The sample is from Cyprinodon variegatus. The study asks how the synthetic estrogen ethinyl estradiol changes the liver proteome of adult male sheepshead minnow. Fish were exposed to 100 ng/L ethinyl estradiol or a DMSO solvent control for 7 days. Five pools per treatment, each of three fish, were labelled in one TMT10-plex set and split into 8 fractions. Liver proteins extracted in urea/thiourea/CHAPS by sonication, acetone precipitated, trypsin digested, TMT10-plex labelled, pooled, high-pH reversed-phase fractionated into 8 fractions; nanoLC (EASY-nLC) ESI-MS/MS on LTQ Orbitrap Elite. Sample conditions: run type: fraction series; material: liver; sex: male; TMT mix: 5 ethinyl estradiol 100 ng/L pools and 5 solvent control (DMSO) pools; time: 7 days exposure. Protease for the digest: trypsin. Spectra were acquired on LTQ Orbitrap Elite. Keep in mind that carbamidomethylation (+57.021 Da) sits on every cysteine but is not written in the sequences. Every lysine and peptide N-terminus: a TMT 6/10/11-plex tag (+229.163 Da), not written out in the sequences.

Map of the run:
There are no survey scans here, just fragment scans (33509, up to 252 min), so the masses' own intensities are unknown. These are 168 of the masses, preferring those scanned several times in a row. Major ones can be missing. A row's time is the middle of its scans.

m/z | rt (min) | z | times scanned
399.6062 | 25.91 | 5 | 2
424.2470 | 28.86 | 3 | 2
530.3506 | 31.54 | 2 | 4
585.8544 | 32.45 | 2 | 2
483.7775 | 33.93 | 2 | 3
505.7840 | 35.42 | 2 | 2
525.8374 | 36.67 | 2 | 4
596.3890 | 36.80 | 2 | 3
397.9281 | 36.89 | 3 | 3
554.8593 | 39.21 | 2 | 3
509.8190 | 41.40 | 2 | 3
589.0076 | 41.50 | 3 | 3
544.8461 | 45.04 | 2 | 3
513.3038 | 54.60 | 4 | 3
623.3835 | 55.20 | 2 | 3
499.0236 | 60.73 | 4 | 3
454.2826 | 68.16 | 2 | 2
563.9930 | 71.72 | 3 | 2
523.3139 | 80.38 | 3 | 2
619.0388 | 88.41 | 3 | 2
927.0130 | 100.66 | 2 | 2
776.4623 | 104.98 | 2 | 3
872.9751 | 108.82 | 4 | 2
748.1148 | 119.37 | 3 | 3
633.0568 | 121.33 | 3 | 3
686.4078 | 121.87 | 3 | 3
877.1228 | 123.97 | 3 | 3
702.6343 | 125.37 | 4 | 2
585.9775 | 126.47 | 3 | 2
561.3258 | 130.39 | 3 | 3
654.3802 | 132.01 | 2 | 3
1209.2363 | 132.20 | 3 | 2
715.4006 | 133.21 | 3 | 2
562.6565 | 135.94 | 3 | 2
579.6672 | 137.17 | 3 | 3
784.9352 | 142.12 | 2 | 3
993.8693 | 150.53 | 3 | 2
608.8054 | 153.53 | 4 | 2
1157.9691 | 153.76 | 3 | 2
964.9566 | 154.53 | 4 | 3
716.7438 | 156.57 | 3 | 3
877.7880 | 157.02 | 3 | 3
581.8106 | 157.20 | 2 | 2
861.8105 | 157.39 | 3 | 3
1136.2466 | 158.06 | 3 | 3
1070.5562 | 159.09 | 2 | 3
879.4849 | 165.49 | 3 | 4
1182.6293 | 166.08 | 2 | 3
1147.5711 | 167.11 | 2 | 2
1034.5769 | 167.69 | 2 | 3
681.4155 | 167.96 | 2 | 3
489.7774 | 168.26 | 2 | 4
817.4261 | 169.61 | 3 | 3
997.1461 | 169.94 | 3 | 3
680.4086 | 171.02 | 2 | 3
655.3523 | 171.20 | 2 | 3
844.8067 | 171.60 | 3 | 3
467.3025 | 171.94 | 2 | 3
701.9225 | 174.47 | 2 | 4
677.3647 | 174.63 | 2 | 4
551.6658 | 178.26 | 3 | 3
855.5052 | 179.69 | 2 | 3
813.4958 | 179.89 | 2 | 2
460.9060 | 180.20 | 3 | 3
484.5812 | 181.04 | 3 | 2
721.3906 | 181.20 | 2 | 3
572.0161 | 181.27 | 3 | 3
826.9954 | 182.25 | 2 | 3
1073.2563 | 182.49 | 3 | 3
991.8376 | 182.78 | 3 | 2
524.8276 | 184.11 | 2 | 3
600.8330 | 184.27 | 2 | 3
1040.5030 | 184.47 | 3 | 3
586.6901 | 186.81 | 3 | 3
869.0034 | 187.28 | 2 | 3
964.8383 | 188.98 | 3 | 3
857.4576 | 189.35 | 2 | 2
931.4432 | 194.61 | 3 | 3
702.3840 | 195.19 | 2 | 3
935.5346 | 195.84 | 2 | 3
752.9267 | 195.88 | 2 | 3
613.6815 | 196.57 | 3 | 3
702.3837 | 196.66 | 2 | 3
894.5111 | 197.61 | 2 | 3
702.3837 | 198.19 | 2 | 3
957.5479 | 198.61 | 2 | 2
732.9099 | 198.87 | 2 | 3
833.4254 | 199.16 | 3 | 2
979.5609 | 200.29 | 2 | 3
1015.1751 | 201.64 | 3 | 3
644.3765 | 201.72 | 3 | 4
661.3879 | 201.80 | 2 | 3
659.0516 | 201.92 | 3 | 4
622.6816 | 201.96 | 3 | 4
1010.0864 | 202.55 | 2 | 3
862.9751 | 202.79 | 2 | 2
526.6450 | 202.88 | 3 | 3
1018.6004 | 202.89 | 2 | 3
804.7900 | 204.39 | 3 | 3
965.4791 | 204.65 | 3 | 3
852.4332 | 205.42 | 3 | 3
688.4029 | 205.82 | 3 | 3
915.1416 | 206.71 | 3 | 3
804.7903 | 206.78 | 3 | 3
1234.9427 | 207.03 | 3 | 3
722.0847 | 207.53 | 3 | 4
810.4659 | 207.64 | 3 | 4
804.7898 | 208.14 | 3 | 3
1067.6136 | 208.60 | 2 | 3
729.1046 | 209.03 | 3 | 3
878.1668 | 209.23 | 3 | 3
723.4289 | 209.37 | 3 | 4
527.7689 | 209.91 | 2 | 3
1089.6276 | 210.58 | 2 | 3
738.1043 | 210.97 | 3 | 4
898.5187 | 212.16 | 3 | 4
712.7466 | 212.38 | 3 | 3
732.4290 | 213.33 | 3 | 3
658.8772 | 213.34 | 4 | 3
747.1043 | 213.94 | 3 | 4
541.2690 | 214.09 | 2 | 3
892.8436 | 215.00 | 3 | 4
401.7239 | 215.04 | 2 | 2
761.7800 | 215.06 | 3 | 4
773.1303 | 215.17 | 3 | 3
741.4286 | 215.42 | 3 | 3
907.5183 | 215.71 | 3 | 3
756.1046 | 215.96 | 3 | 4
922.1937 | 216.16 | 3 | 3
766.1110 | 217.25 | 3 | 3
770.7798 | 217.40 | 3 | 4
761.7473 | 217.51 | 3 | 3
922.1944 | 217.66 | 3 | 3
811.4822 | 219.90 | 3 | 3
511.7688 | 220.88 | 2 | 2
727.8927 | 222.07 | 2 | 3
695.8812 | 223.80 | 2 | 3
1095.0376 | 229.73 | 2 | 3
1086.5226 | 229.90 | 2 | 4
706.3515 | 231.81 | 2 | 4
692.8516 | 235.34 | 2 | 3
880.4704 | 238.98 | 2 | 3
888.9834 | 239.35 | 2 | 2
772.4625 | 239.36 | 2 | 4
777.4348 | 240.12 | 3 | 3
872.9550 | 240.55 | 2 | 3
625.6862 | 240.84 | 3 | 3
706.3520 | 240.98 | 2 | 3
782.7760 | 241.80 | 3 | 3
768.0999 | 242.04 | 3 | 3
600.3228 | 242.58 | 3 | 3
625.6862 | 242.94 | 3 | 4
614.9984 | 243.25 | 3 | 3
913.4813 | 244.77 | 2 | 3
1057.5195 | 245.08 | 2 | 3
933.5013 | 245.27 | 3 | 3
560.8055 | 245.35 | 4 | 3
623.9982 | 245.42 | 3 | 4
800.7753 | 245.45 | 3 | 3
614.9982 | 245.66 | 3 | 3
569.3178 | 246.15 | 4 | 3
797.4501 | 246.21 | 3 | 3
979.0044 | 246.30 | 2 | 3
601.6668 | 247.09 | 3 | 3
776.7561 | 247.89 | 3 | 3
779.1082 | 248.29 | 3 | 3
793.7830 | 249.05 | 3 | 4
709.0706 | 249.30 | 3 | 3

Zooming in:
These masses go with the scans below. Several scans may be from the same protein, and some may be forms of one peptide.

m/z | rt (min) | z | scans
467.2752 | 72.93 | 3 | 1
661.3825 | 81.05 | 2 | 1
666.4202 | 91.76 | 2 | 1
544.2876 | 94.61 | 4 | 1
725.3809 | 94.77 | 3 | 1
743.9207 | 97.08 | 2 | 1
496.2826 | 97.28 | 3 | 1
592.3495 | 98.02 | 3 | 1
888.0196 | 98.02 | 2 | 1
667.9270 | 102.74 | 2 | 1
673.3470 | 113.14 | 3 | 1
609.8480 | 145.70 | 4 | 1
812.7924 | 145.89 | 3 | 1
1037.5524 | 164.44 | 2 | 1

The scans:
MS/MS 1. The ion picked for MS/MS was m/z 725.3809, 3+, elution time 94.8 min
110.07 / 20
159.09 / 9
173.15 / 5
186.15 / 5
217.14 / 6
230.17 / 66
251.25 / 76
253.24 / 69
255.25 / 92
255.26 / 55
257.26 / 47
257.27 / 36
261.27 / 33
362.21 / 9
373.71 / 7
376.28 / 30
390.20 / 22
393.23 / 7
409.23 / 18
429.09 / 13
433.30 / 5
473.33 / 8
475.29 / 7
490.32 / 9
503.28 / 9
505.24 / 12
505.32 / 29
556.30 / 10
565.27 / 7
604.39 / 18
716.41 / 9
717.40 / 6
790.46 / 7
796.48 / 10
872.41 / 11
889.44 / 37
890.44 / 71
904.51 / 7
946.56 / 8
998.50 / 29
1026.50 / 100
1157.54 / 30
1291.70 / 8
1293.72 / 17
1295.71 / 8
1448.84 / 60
Peak labels: b6 at 1026.50; whole tag at 230.17; b5 at 889.44; y1 at 376.28; b7 at 1157.54; y2 at 505.32; a6 at 998.50; immonium H at 110.07; y3 at 604.39; b6-NH3 2+ at 505.24; b5-NH3 at 872.41; immonium W at 159.09; y5 at 904.51; y4 at 790.46
Likeliest peptide: RMEQDHMINWVEK
Conf.: very high
Source protein: ATP synthase subunit b (A0A3Q2CIH7)

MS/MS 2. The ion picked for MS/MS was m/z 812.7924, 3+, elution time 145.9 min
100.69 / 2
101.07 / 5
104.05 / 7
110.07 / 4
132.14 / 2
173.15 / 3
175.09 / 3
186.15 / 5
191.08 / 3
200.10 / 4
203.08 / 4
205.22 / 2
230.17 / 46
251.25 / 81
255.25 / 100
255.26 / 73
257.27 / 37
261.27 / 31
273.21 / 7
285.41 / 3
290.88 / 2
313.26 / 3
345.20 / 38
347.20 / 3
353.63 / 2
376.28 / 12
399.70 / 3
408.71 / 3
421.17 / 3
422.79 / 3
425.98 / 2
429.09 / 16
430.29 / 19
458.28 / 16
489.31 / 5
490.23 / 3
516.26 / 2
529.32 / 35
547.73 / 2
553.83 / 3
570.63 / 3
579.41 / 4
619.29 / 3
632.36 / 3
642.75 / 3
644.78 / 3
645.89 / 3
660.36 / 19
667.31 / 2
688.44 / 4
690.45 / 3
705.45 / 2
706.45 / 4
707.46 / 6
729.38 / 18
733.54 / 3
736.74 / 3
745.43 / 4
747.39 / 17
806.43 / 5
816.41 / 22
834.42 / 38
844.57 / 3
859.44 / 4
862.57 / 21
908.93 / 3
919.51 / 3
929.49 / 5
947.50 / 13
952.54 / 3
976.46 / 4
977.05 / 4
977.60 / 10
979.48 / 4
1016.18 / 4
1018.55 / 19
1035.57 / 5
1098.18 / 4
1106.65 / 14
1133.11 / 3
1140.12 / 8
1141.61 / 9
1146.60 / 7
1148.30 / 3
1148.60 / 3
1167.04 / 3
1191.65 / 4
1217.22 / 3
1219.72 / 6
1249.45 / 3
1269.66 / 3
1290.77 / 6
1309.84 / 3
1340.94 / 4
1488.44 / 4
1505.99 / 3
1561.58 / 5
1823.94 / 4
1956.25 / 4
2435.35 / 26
Peak labels: whole tag at 230.17; b1 at 345.20; b6 at 834.42; b3 at 529.32; b6-H2O at 816.41; y3 at 862.57; b8 at 1018.55; a2 at 430.29; b4 at 660.36; b5-H2O at 729.38; b5 at 747.39; b2 at 458.28; y5 at 1106.65; b7 at 947.50; y1 at 376.28; y4 at 977.60; immonium M at 104.05; b9 at 1146.60; y6 at 1219.72; y7 at 1290.77; a6 at 806.43; y4 2+ at 489.31; b7-H2O at 929.49; immonium Q at 101.07; y9 2+ at 745.43; y3-H2O at 844.57; y2 at 733.54; a7 at 919.51; y7 2+ at 645.89; y3-H2O 2+ at 422.79; a4 at 632.36; y5 2+ at 553.83
Likeliest peptide: DIAMSSLAQAIEDEKK
Conf.: very high
Source protein: ATP synthase subunit b (A0A3Q2CIH7)

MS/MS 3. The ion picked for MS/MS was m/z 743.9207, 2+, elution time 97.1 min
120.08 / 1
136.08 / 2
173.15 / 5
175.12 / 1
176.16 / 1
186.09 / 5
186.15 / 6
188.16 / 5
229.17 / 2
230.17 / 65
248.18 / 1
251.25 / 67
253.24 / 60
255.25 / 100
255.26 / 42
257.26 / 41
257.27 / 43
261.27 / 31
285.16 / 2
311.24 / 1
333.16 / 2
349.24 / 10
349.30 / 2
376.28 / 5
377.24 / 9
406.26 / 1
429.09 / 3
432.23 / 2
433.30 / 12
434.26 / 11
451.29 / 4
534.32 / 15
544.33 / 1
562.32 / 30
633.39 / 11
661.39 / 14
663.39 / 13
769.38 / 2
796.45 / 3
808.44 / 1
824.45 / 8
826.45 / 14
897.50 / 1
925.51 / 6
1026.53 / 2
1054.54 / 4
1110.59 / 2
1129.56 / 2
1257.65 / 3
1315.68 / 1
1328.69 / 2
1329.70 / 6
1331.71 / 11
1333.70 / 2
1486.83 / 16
Peak labels: whole tag at 230.17; b3 at 562.32; prec at 1486.83; a3 at 534.32; y5 at 826.45; b4 at 661.39; y4 at 663.39; y2 at 433.30; b2 at 434.26; a4 at 633.39; a1 at 349.24; b1 at 377.24; b5 at 824.45; y1 at 376.28; b7 at 1054.54; a5 at 796.45; y8 at 1110.59; int GQV at 285.16; immonium Y at 136.08; immonium F at 120.08; a2 at 406.26; y5-H2O at 808.44; y3-H2O at 544.33
Likeliest peptide: FGQVYTEGK
Conf.: very high
Source protein: Dolichyl-diphosphooligosaccharide--protein glycosyltransferase subunit STT3A (A0A3Q2CYJ2)

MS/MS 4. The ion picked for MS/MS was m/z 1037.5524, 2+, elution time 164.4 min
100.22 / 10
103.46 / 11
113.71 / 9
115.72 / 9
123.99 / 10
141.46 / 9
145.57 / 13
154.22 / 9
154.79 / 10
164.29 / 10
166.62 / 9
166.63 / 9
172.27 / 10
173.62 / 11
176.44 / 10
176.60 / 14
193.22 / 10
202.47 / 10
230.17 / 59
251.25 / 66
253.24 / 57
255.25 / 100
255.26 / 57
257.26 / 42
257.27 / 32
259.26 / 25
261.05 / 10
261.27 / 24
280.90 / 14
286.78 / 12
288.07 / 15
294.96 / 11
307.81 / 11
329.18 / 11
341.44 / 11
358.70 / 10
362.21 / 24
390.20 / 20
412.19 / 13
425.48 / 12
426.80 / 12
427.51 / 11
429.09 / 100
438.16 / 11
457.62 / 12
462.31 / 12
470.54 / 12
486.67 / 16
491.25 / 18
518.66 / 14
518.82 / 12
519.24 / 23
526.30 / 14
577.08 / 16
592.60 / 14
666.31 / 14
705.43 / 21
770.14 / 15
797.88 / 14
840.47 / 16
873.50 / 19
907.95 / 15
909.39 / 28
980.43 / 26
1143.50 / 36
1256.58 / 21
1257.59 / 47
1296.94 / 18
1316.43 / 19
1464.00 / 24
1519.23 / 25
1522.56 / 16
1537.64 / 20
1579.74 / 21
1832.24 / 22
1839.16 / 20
Peak labels: whole tag at 230.17; b7 at 1143.50; b5 at 909.39; b6 at 980.43; a1 at 362.21; b2 at 519.24; y4 at 705.43; b8 at 1256.58; b1 at 390.20; a2 at 491.25; b3 at 666.31
Likeliest peptide: CEFQDAYLLLSEK
Conf.: high
Source protein: 60 kDa heat shock protein, mitochondrial (A0A3Q2DP15)

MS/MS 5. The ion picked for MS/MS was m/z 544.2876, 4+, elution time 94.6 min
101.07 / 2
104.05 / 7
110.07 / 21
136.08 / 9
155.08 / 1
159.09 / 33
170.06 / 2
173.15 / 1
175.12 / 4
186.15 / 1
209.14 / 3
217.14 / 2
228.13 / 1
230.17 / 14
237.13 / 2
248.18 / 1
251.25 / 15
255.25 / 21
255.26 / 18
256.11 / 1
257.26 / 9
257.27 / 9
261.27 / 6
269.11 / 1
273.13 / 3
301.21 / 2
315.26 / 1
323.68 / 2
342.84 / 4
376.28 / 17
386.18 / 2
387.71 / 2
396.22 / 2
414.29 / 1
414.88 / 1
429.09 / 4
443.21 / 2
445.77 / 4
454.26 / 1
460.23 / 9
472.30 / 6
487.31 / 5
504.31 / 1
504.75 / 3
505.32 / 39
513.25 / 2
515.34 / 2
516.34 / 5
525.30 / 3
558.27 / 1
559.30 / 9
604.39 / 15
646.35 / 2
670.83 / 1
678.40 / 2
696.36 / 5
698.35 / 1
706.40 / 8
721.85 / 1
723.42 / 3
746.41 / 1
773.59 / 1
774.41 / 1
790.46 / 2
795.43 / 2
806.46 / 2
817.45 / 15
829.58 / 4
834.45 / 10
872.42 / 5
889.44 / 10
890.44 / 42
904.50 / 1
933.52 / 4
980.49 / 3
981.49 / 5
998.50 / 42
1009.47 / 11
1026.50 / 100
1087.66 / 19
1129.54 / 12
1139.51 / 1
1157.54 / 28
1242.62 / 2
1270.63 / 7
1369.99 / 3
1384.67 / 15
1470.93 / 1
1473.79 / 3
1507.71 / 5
The same neutral mass as scan 1, at another charge and at about the same time. Recurring here: scan 1's b5, b6, b7, y1, y2, y3, y4 and y5.
Peak labels: b6 at 1026.50; a6 at 998.50; y2 at 505.32; immonium W at 159.09; b7 at 1157.54; immonium H at 110.07; y1 at 376.28; b9 at 1384.67; y3 at 604.39; whole tag at 230.17; a7 at 1129.54; b6-NH3 at 1009.47; b5 at 889.44; immonium M at 104.05; b8 at 1270.63; b5-NH3 at 872.42; y2-H2O at 487.31; b6 3+ at 342.84; b6-H2O 2+ at 504.75; a8 at 1242.62; immonium Q at 101.07; b4 2+ at 387.71; y4 at 790.46; b3 2+ at 323.68; b3 at 646.35; int IN at 228.13; b4 at 774.41; y5 at 904.50; int HM at 269.11
Likeliest peptide: RMEQDHMINWVEK
Conf.: very high
Source protein: ATP synthase subunit b (A0A3Q2CIH7)

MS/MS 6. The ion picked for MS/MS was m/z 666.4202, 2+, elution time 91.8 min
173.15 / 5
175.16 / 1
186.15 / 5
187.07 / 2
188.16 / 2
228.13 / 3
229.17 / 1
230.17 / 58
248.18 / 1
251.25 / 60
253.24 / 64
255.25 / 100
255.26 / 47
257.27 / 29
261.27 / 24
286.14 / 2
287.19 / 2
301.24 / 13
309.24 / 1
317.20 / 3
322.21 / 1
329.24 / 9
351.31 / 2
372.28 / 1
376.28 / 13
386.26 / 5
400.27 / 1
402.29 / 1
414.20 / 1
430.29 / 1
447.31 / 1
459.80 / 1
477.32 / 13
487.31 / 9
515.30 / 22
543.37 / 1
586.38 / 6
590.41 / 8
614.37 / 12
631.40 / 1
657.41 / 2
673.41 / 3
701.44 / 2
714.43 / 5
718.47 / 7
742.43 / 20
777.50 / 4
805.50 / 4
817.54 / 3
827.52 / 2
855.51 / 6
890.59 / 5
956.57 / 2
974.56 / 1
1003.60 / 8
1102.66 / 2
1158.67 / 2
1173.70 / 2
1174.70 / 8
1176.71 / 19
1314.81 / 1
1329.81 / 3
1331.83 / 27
Peak labels: whole tag at 230.17; prec at 1331.83; b3 at 515.30; b5 at 742.43; a1 at 301.24; y2 at 477.32; y1 at 376.28; b4 at 614.37; b1 at 329.24; a3 at 487.31; y3 at 590.41; y7 at 1003.60; y4 at 718.47; a4 at 586.38; b6 at 855.51; a5 at 714.43; b2 at 386.26; y5 at 817.54; a6 at 827.52; int GEV at 286.14; b7 at 956.57; y4-NH3 at 701.44; prec-H2O 2+ at 657.41; int GEVQ at 414.20
Likeliest peptide: VGEVQITK
Conf.: very high
Source protein: 60 kDa heat shock protein, mitochondrial (A0A3Q2DP15)

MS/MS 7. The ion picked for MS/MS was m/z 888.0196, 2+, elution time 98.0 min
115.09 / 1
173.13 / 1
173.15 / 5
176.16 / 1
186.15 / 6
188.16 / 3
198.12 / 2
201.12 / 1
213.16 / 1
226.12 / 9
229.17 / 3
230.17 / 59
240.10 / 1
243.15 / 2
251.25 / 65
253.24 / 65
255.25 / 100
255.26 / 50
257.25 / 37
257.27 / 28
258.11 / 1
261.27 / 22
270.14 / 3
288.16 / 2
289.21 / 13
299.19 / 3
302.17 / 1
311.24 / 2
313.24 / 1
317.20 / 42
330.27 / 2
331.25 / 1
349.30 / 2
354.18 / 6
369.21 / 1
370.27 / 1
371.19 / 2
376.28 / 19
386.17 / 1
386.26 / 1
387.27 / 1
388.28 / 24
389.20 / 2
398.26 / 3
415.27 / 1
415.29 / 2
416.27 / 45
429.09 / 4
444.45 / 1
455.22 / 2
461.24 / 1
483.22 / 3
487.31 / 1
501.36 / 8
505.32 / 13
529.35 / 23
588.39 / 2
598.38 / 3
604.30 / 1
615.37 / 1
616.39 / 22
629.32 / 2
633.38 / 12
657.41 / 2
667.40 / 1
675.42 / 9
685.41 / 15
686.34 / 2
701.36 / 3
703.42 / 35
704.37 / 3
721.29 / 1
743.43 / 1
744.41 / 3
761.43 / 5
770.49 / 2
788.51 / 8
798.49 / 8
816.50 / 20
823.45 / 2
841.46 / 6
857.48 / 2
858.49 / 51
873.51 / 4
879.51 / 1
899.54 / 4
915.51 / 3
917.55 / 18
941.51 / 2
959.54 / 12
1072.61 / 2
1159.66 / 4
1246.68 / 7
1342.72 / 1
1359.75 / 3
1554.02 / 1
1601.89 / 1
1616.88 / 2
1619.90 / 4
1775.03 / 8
Peak labels: whole tag at 230.17; y5 at 858.49; b2 at 416.27; b1 at 317.20; b5 at 703.42; a2 at 388.28; b3 at 529.35; b4 at 616.39; b6 at 816.50; y1 at 376.28; b7 at 917.55; b5-H2O at 685.41; a1 at 289.21; y2 at 505.32; y6 at 959.54; y3 at 633.38; a5 at 675.42; int PQ at 226.12; prec at 1775.03; b6-H2O at 798.49; a3 at 501.36; a6 at 788.51; y9 at 1246.68; int PQQ at 354.18; y5-NH3 at 841.46; y4 at 761.43; b7-H2O at 899.54; y8 at 1159.66; b4-H2O at 598.38; int PQQE at 483.22; b2-H2O at 398.26; y4-NH3 at 744.41; int ISS-H2O at 270.14; int PQ-CO at 198.12; a4 at 588.39; int ISS at 288.16; int TPQQ at 455.22; y7 at 1072.61; int SSIT at 389.20; prec-NH3 2+ at 879.51; y3-H2O at 615.37; int SIT at 302.17; int VI at 213.16; int IS at 201.12; y4-H2O at 743.43; int QQE at 386.17; int QE at 258.11; int QE-H2O at 240.10; y2-H2O at 487.31; int IS-CO at 173.13
Likeliest peptide: SVISSITPQQEK
Conf.: very high
Source protein: ATP synthase subunit b (A0A3Q2CIH7)

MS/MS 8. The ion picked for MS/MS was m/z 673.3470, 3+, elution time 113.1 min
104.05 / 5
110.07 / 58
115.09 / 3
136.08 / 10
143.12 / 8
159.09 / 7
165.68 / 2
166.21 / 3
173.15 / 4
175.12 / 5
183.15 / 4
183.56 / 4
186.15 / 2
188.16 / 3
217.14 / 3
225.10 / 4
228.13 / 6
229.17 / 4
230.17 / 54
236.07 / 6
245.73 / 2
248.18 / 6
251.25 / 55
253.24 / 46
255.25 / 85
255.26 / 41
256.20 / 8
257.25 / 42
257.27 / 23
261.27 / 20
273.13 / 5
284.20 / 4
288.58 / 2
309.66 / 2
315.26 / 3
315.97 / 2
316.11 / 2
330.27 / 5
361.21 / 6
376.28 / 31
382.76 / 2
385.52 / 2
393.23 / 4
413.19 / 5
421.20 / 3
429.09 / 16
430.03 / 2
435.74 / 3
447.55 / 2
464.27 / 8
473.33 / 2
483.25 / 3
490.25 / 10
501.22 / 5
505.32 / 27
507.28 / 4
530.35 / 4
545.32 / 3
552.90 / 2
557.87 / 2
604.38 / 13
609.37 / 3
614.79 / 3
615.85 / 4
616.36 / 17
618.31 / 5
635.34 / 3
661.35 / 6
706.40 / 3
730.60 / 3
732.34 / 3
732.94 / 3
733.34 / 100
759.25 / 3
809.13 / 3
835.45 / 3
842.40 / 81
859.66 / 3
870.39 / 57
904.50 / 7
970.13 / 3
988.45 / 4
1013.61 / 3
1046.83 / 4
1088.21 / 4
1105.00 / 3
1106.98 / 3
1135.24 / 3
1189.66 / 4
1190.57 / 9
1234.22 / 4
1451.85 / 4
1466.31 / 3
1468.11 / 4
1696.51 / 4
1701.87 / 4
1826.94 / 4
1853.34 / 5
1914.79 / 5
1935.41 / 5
Against scan 1, this peptide measures about 156.10 Da lighter. Recurring here: scan 1's y1, y2, y3 and y5. Moved by the same mass: scan 1's b5 to 733.34 (b4 here), b6 to 870.39 (b5 here).
Peak labels: b4 at 733.34; immonium H at 110.07; b5 at 870.39; whole tag at 230.17; y1 at 376.28; y2 at 505.32; y3 at 604.38; b2 at 490.25; immonium W at 159.09; y5 at 904.50; b1 at 361.21; immonium M at 104.05; b3 at 618.31; b6 2+ at 501.22; b8 2+ at 614.79
Likeliest peptide: MEQDHMINWVEK
Conf.: very high
Source protein: ATP synthase subunit b (A0A3Q2CIH7)

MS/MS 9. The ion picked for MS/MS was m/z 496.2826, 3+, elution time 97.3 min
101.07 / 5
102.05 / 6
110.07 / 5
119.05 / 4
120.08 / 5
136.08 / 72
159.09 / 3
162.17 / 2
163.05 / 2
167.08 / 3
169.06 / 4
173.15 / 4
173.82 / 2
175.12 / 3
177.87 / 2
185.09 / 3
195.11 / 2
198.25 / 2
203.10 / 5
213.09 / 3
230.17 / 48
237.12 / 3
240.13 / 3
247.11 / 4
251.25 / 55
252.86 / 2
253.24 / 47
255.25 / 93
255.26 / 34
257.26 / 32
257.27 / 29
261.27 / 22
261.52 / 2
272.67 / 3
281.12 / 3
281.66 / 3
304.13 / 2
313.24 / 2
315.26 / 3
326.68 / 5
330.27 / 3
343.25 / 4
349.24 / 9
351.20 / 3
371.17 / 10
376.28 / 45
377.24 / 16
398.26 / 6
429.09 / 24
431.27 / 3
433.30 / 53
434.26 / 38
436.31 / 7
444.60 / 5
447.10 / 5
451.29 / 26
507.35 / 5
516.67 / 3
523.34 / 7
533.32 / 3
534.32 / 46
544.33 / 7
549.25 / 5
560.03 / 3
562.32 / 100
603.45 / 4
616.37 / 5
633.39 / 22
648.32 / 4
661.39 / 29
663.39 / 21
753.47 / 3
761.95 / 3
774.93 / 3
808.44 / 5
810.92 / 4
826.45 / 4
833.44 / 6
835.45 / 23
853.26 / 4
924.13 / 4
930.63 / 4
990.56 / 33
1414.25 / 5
The same neutral mass as scan 3, at another charge and at about the same time. Recurring here: that scan's b1, b2, b3, b4, y1, y2, y4 and y5.
Peak labels: b3 at 562.32; immonium Y at 136.08; y2 at 433.30; whole tag at 230.17; a3 at 534.32; y1 at 376.28; b2 at 434.26; b4 at 661.39; a4 at 633.39; y4 at 663.39; b1 at 377.24; a1 at 349.24; y3-H2O at 544.33; immonium E at 102.05; immonium Q at 101.07; immonium F at 120.08; y5-H2O at 808.44; y5 at 826.45; y3-H2O 2+ at 272.67
Likeliest peptide: FGQVYTEGK
Conf.: very high
Source protein: Dolichyl-diphosphooligosaccharide--protein glycosyltransferase subunit STT3A (A0A3Q2CYJ2)

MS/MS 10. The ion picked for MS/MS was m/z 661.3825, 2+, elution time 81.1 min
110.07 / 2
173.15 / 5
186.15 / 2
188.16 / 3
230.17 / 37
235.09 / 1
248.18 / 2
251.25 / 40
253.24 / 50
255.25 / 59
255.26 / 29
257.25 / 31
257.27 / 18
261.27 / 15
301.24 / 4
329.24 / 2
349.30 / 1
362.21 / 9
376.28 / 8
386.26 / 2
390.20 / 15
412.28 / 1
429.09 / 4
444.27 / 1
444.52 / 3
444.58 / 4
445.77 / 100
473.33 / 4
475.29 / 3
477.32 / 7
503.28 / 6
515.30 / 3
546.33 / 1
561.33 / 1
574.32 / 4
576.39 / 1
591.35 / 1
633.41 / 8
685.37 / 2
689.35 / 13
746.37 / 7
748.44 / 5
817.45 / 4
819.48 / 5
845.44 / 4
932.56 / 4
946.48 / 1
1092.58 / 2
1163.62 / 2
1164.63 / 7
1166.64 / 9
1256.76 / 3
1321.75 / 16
Peak labels: whole tag at 230.17; prec at 1321.75; b1 at 390.20; b4 at 689.35; a1 at 362.21; y4 at 633.41; y1 at 376.28; y2 at 477.32; b5 at 746.37; b2 at 503.28; y5 at 748.44; y6 at 819.48; y7 at 932.56; a6 at 817.45; b6 at 845.44; b3 at 574.32; a2 at 475.29; y3 at 576.39; a3 at 546.33; b7 at 946.48
Likeliest peptide: CLADGVTK
Conf.: very high
Source protein: MICOS complex subunit MIC10 (A0A3Q2G8G7)

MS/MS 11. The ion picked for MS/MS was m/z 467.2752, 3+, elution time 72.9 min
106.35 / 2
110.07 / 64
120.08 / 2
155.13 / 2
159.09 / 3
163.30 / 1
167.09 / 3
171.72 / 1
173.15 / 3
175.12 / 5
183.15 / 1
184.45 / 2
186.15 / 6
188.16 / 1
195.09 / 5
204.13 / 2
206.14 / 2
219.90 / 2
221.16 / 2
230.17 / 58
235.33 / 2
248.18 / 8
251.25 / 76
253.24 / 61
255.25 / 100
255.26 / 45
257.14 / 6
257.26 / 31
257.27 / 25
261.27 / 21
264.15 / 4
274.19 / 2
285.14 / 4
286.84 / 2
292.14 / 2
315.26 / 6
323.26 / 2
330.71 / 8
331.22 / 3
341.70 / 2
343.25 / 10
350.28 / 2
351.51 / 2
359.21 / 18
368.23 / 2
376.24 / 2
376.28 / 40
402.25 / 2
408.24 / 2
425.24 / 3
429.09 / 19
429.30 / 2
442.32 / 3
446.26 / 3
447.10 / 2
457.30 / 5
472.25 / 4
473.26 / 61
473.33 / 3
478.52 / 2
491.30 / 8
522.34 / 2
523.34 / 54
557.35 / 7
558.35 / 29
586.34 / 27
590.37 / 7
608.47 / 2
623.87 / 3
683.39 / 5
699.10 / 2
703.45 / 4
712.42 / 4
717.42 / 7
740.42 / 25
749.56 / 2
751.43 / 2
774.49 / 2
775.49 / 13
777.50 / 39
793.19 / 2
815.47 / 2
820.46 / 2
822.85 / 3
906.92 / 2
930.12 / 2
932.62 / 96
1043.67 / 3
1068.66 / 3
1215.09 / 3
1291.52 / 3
Peak labels: immonium H at 110.07; b2 at 473.26; whole tag at 230.17; y2 at 523.34; y1 at 376.28; a3 at 558.35; b3 at 586.34; b5 at 740.42; b1 at 359.21; y3 2+ at 330.71; y4 at 717.42; b4 at 683.39; a5 at 712.42; a1 at 331.22; int PGH at 292.14; immonium F at 120.08
Likeliest peptide: ENLPGHFK
Conf.: very high
Source protein: Phosphatidylinositol 5-phosphate 4-kinase type-2 gamma (A0A3Q2E0K5)

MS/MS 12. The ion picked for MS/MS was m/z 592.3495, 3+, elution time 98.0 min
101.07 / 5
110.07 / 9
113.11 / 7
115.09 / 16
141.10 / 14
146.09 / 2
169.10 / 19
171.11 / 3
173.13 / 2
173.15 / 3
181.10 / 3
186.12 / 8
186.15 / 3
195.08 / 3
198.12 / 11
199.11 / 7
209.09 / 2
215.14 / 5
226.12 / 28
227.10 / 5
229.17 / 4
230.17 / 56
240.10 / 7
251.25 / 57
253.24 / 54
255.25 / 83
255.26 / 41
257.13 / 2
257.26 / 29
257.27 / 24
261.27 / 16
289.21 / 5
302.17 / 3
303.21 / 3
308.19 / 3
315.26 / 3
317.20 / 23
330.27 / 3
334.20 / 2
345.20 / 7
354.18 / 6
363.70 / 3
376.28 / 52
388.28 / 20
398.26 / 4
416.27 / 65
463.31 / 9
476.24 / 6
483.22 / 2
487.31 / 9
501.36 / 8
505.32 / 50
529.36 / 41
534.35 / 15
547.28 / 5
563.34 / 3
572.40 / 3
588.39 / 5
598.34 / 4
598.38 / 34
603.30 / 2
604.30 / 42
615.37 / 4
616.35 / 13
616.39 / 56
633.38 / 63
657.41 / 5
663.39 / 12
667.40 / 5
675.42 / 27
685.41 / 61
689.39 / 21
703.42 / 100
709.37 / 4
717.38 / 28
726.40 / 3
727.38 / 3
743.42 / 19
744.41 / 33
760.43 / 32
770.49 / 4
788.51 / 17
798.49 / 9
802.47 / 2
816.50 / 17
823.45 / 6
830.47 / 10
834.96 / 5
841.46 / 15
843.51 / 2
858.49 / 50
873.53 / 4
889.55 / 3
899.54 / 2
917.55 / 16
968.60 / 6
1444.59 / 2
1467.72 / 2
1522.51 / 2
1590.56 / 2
The same neutral mass as scan 7, at another charge and at about the same time. Recurring here: that scan's b4, b5, b6, b7, y1, y2, y3 and y5.
Peak labels: b5 at 703.42; b2 at 416.27; y3 at 633.38; b5-H2O at 685.41; whole tag at 230.17; b4 at 616.39; y1 at 376.28; y5 at 858.49; y2 at 505.32; b3 at 529.36; b4-H2O at 598.38; y4-NH3 at 744.41; int PQ at 226.12; a5 at 675.42; b1 at 317.20; a2 at 388.28; y4-H2O at 743.42; b6 at 816.50; a6 at 788.51; b7 at 917.55; y5-NH3 at 841.46; y3-NH3 at 616.35; int PQ-CO at 198.12; b6-H2O at 798.49; y2-H2O at 487.31; a3 at 501.36; int TP at 199.11; int PQQ at 354.18; immonium Q at 101.07; a1 at 289.21; a4 at 588.39; int IT at 215.14; y3-H2O at 615.37; b2-H2O at 398.26; int SIT at 302.17; int TP-H2O at 181.10; a7 at 889.55; y3-H2O 2+ at 308.19; int TP-CO at 171.11; int QQ at 257.13; b7-H2O at 899.54; int PQQE at 483.22
Likeliest peptide: SVISSITPQQEK
Conf.: very high
Source protein: ATP synthase subunit b (A0A3Q2CIH7)

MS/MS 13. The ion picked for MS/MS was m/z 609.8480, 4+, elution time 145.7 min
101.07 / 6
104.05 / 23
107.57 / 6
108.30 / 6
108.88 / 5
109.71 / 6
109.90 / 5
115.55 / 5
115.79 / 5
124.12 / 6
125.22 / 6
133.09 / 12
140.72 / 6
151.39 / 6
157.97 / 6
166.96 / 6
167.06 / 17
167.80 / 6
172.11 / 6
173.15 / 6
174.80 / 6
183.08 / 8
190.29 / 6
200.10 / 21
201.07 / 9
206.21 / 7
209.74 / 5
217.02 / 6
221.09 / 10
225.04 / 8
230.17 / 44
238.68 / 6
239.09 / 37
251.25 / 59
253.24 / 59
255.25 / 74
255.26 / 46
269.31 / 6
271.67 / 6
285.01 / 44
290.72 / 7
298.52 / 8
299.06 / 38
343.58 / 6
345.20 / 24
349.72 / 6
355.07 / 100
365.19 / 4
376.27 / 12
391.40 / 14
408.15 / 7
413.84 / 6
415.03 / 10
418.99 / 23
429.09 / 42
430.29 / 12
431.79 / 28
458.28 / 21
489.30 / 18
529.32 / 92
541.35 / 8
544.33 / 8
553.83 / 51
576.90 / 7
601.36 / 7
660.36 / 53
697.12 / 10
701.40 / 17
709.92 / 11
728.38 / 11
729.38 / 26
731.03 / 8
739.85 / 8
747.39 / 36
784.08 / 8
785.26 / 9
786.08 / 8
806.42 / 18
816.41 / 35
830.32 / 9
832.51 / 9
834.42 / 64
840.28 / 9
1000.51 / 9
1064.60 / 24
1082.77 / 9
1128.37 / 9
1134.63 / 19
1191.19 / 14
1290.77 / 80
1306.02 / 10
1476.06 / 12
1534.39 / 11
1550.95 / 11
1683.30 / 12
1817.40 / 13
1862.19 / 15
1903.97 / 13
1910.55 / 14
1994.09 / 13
The same neutral mass as scan 2, at another charge and at about the same time. The peaks in common include that scan's b3, b4, b5, b6, y1, y4 2+, y5 2+ and y7.
Peak labels: b3 at 529.32; y7 at 1290.77; b6 at 834.42; b4 at 660.36; y5 2+ at 553.83; whole tag at 230.17; b5 at 747.39; b6-H2O at 816.41; y3 2+ at 431.79; b5-H2O at 729.38; b1 at 345.20; immonium M at 104.05; b2 at 458.28; a6 at 806.42; y4 2+ at 489.30; y8-NH3 2+ at 701.40; a2 at 430.29; y1 at 376.27; y8 2+ at 709.92; y6-H2O 2+ at 601.36; immonium Q at 101.07
Likeliest peptide: DIAMSSLAQAIEDEKK
Conf.: very high
Source protein: ATP synthase subunit b (A0A3Q2CIH7)

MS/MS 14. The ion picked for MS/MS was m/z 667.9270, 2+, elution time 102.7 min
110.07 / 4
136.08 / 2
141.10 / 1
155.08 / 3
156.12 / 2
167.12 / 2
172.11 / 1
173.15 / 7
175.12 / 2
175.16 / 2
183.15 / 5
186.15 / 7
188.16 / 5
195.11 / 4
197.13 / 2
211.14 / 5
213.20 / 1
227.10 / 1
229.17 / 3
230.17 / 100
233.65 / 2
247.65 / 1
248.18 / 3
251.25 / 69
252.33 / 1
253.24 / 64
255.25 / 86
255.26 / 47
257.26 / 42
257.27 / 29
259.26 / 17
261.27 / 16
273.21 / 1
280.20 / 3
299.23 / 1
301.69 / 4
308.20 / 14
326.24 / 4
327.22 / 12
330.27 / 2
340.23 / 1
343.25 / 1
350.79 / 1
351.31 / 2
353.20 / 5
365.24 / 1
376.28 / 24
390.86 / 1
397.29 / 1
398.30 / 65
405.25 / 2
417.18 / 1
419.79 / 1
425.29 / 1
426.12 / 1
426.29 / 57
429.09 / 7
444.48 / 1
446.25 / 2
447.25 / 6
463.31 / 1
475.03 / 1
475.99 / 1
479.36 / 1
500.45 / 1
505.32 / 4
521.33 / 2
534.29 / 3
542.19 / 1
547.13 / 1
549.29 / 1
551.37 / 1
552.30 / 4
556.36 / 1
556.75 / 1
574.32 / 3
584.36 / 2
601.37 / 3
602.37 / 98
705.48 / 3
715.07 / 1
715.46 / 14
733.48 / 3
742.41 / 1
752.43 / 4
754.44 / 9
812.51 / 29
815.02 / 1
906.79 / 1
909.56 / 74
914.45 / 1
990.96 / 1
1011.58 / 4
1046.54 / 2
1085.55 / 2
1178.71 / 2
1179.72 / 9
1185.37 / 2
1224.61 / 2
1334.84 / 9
Peak labels: whole tag at 230.17; y3 at 602.37; y6 at 909.56; a2 at 398.30; b2 at 426.29; y5 at 812.51; y1 at 376.28; y4 at 715.46; int PPL at 308.20; b1 at 327.22; prec at 1334.84; y2 at 505.32; int PPLPE at 534.29; a5 at 705.48; b5 at 733.48; y3-H2O at 584.36; int PPLP at 405.25; a1 at 299.23
Likeliest peptide: PVPPLPEK
Conf.: very high
Source protein: ATP synthase subunit b (A0A3Q2CIH7)

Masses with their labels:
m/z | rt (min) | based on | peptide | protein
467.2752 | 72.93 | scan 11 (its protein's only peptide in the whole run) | ENLPGHFK | Phosphatidylinositol 5-phosphate 4-kinase type-2 gamma (A0A3Q2E0K5) (rests on one peptide)
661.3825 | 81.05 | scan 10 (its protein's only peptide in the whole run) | CLADGVTK | MICOS complex subunit MIC10 (A0A3Q2G8G7) (rests on one peptide)
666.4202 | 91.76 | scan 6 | VGEVQITK | 60 kDa heat shock protein, mitochondrial (A0A3Q2DP15)
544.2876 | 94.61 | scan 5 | RMEQDHMINWVEK | ATP synthase subunit b (A0A3Q2CIH7)
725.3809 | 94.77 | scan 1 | RMEQDHMINWVEK | ATP synthase subunit b (A0A3Q2CIH7)
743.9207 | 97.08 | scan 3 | FGQVYTEGK | Dolichyl-diphosphooligosaccharide--protein glycosyltransferase subunit STT3A (A0A3Q2CYJ2)
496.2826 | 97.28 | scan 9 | FGQVYTEGK | Dolichyl-diphosphooligosaccharide--protein glycosyltransferase subunit STT3A (A0A3Q2CYJ2)
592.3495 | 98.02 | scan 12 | SVISSITPQQEK | ATP synthase subunit b (A0A3Q2CIH7)
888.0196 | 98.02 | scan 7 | SVISSITPQQEK | ATP synthase subunit b (A0A3Q2CIH7)
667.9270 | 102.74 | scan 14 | PVPPLPEK | ATP synthase subunit b (A0A3Q2CIH7)
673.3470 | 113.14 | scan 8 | MEQDHMINWVEK | ATP synthase subunit b (A0A3Q2CIH7)
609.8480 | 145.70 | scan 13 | DIAMSSLAQAIEDEKK | ATP synthase subunit b (A0A3Q2CIH7)
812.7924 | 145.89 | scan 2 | DIAMSSLAQAIEDEKK | ATP synthase subunit b (A0A3Q2CIH7)
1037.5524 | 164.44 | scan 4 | CEFQDAYLLLSEK | 60 kDa heat shock protein, mitochondrial (A0A3Q2DP15)

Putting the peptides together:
- Scans 1, 2, 5, 7, 8, 12, 13 and 14: 5 peptides of ATP synthase subunit b (A0A3Q2CIH7). These scans cover residues 39-46, 136-151 and 205-229 of its 252 residues.
- Scans 4 and 6: 2 peptides of 60 kDa heat shock protein, mitochondrial (A0A3Q2DP15). These scans cover residues 237-249 and 345-352 of its 575 residues.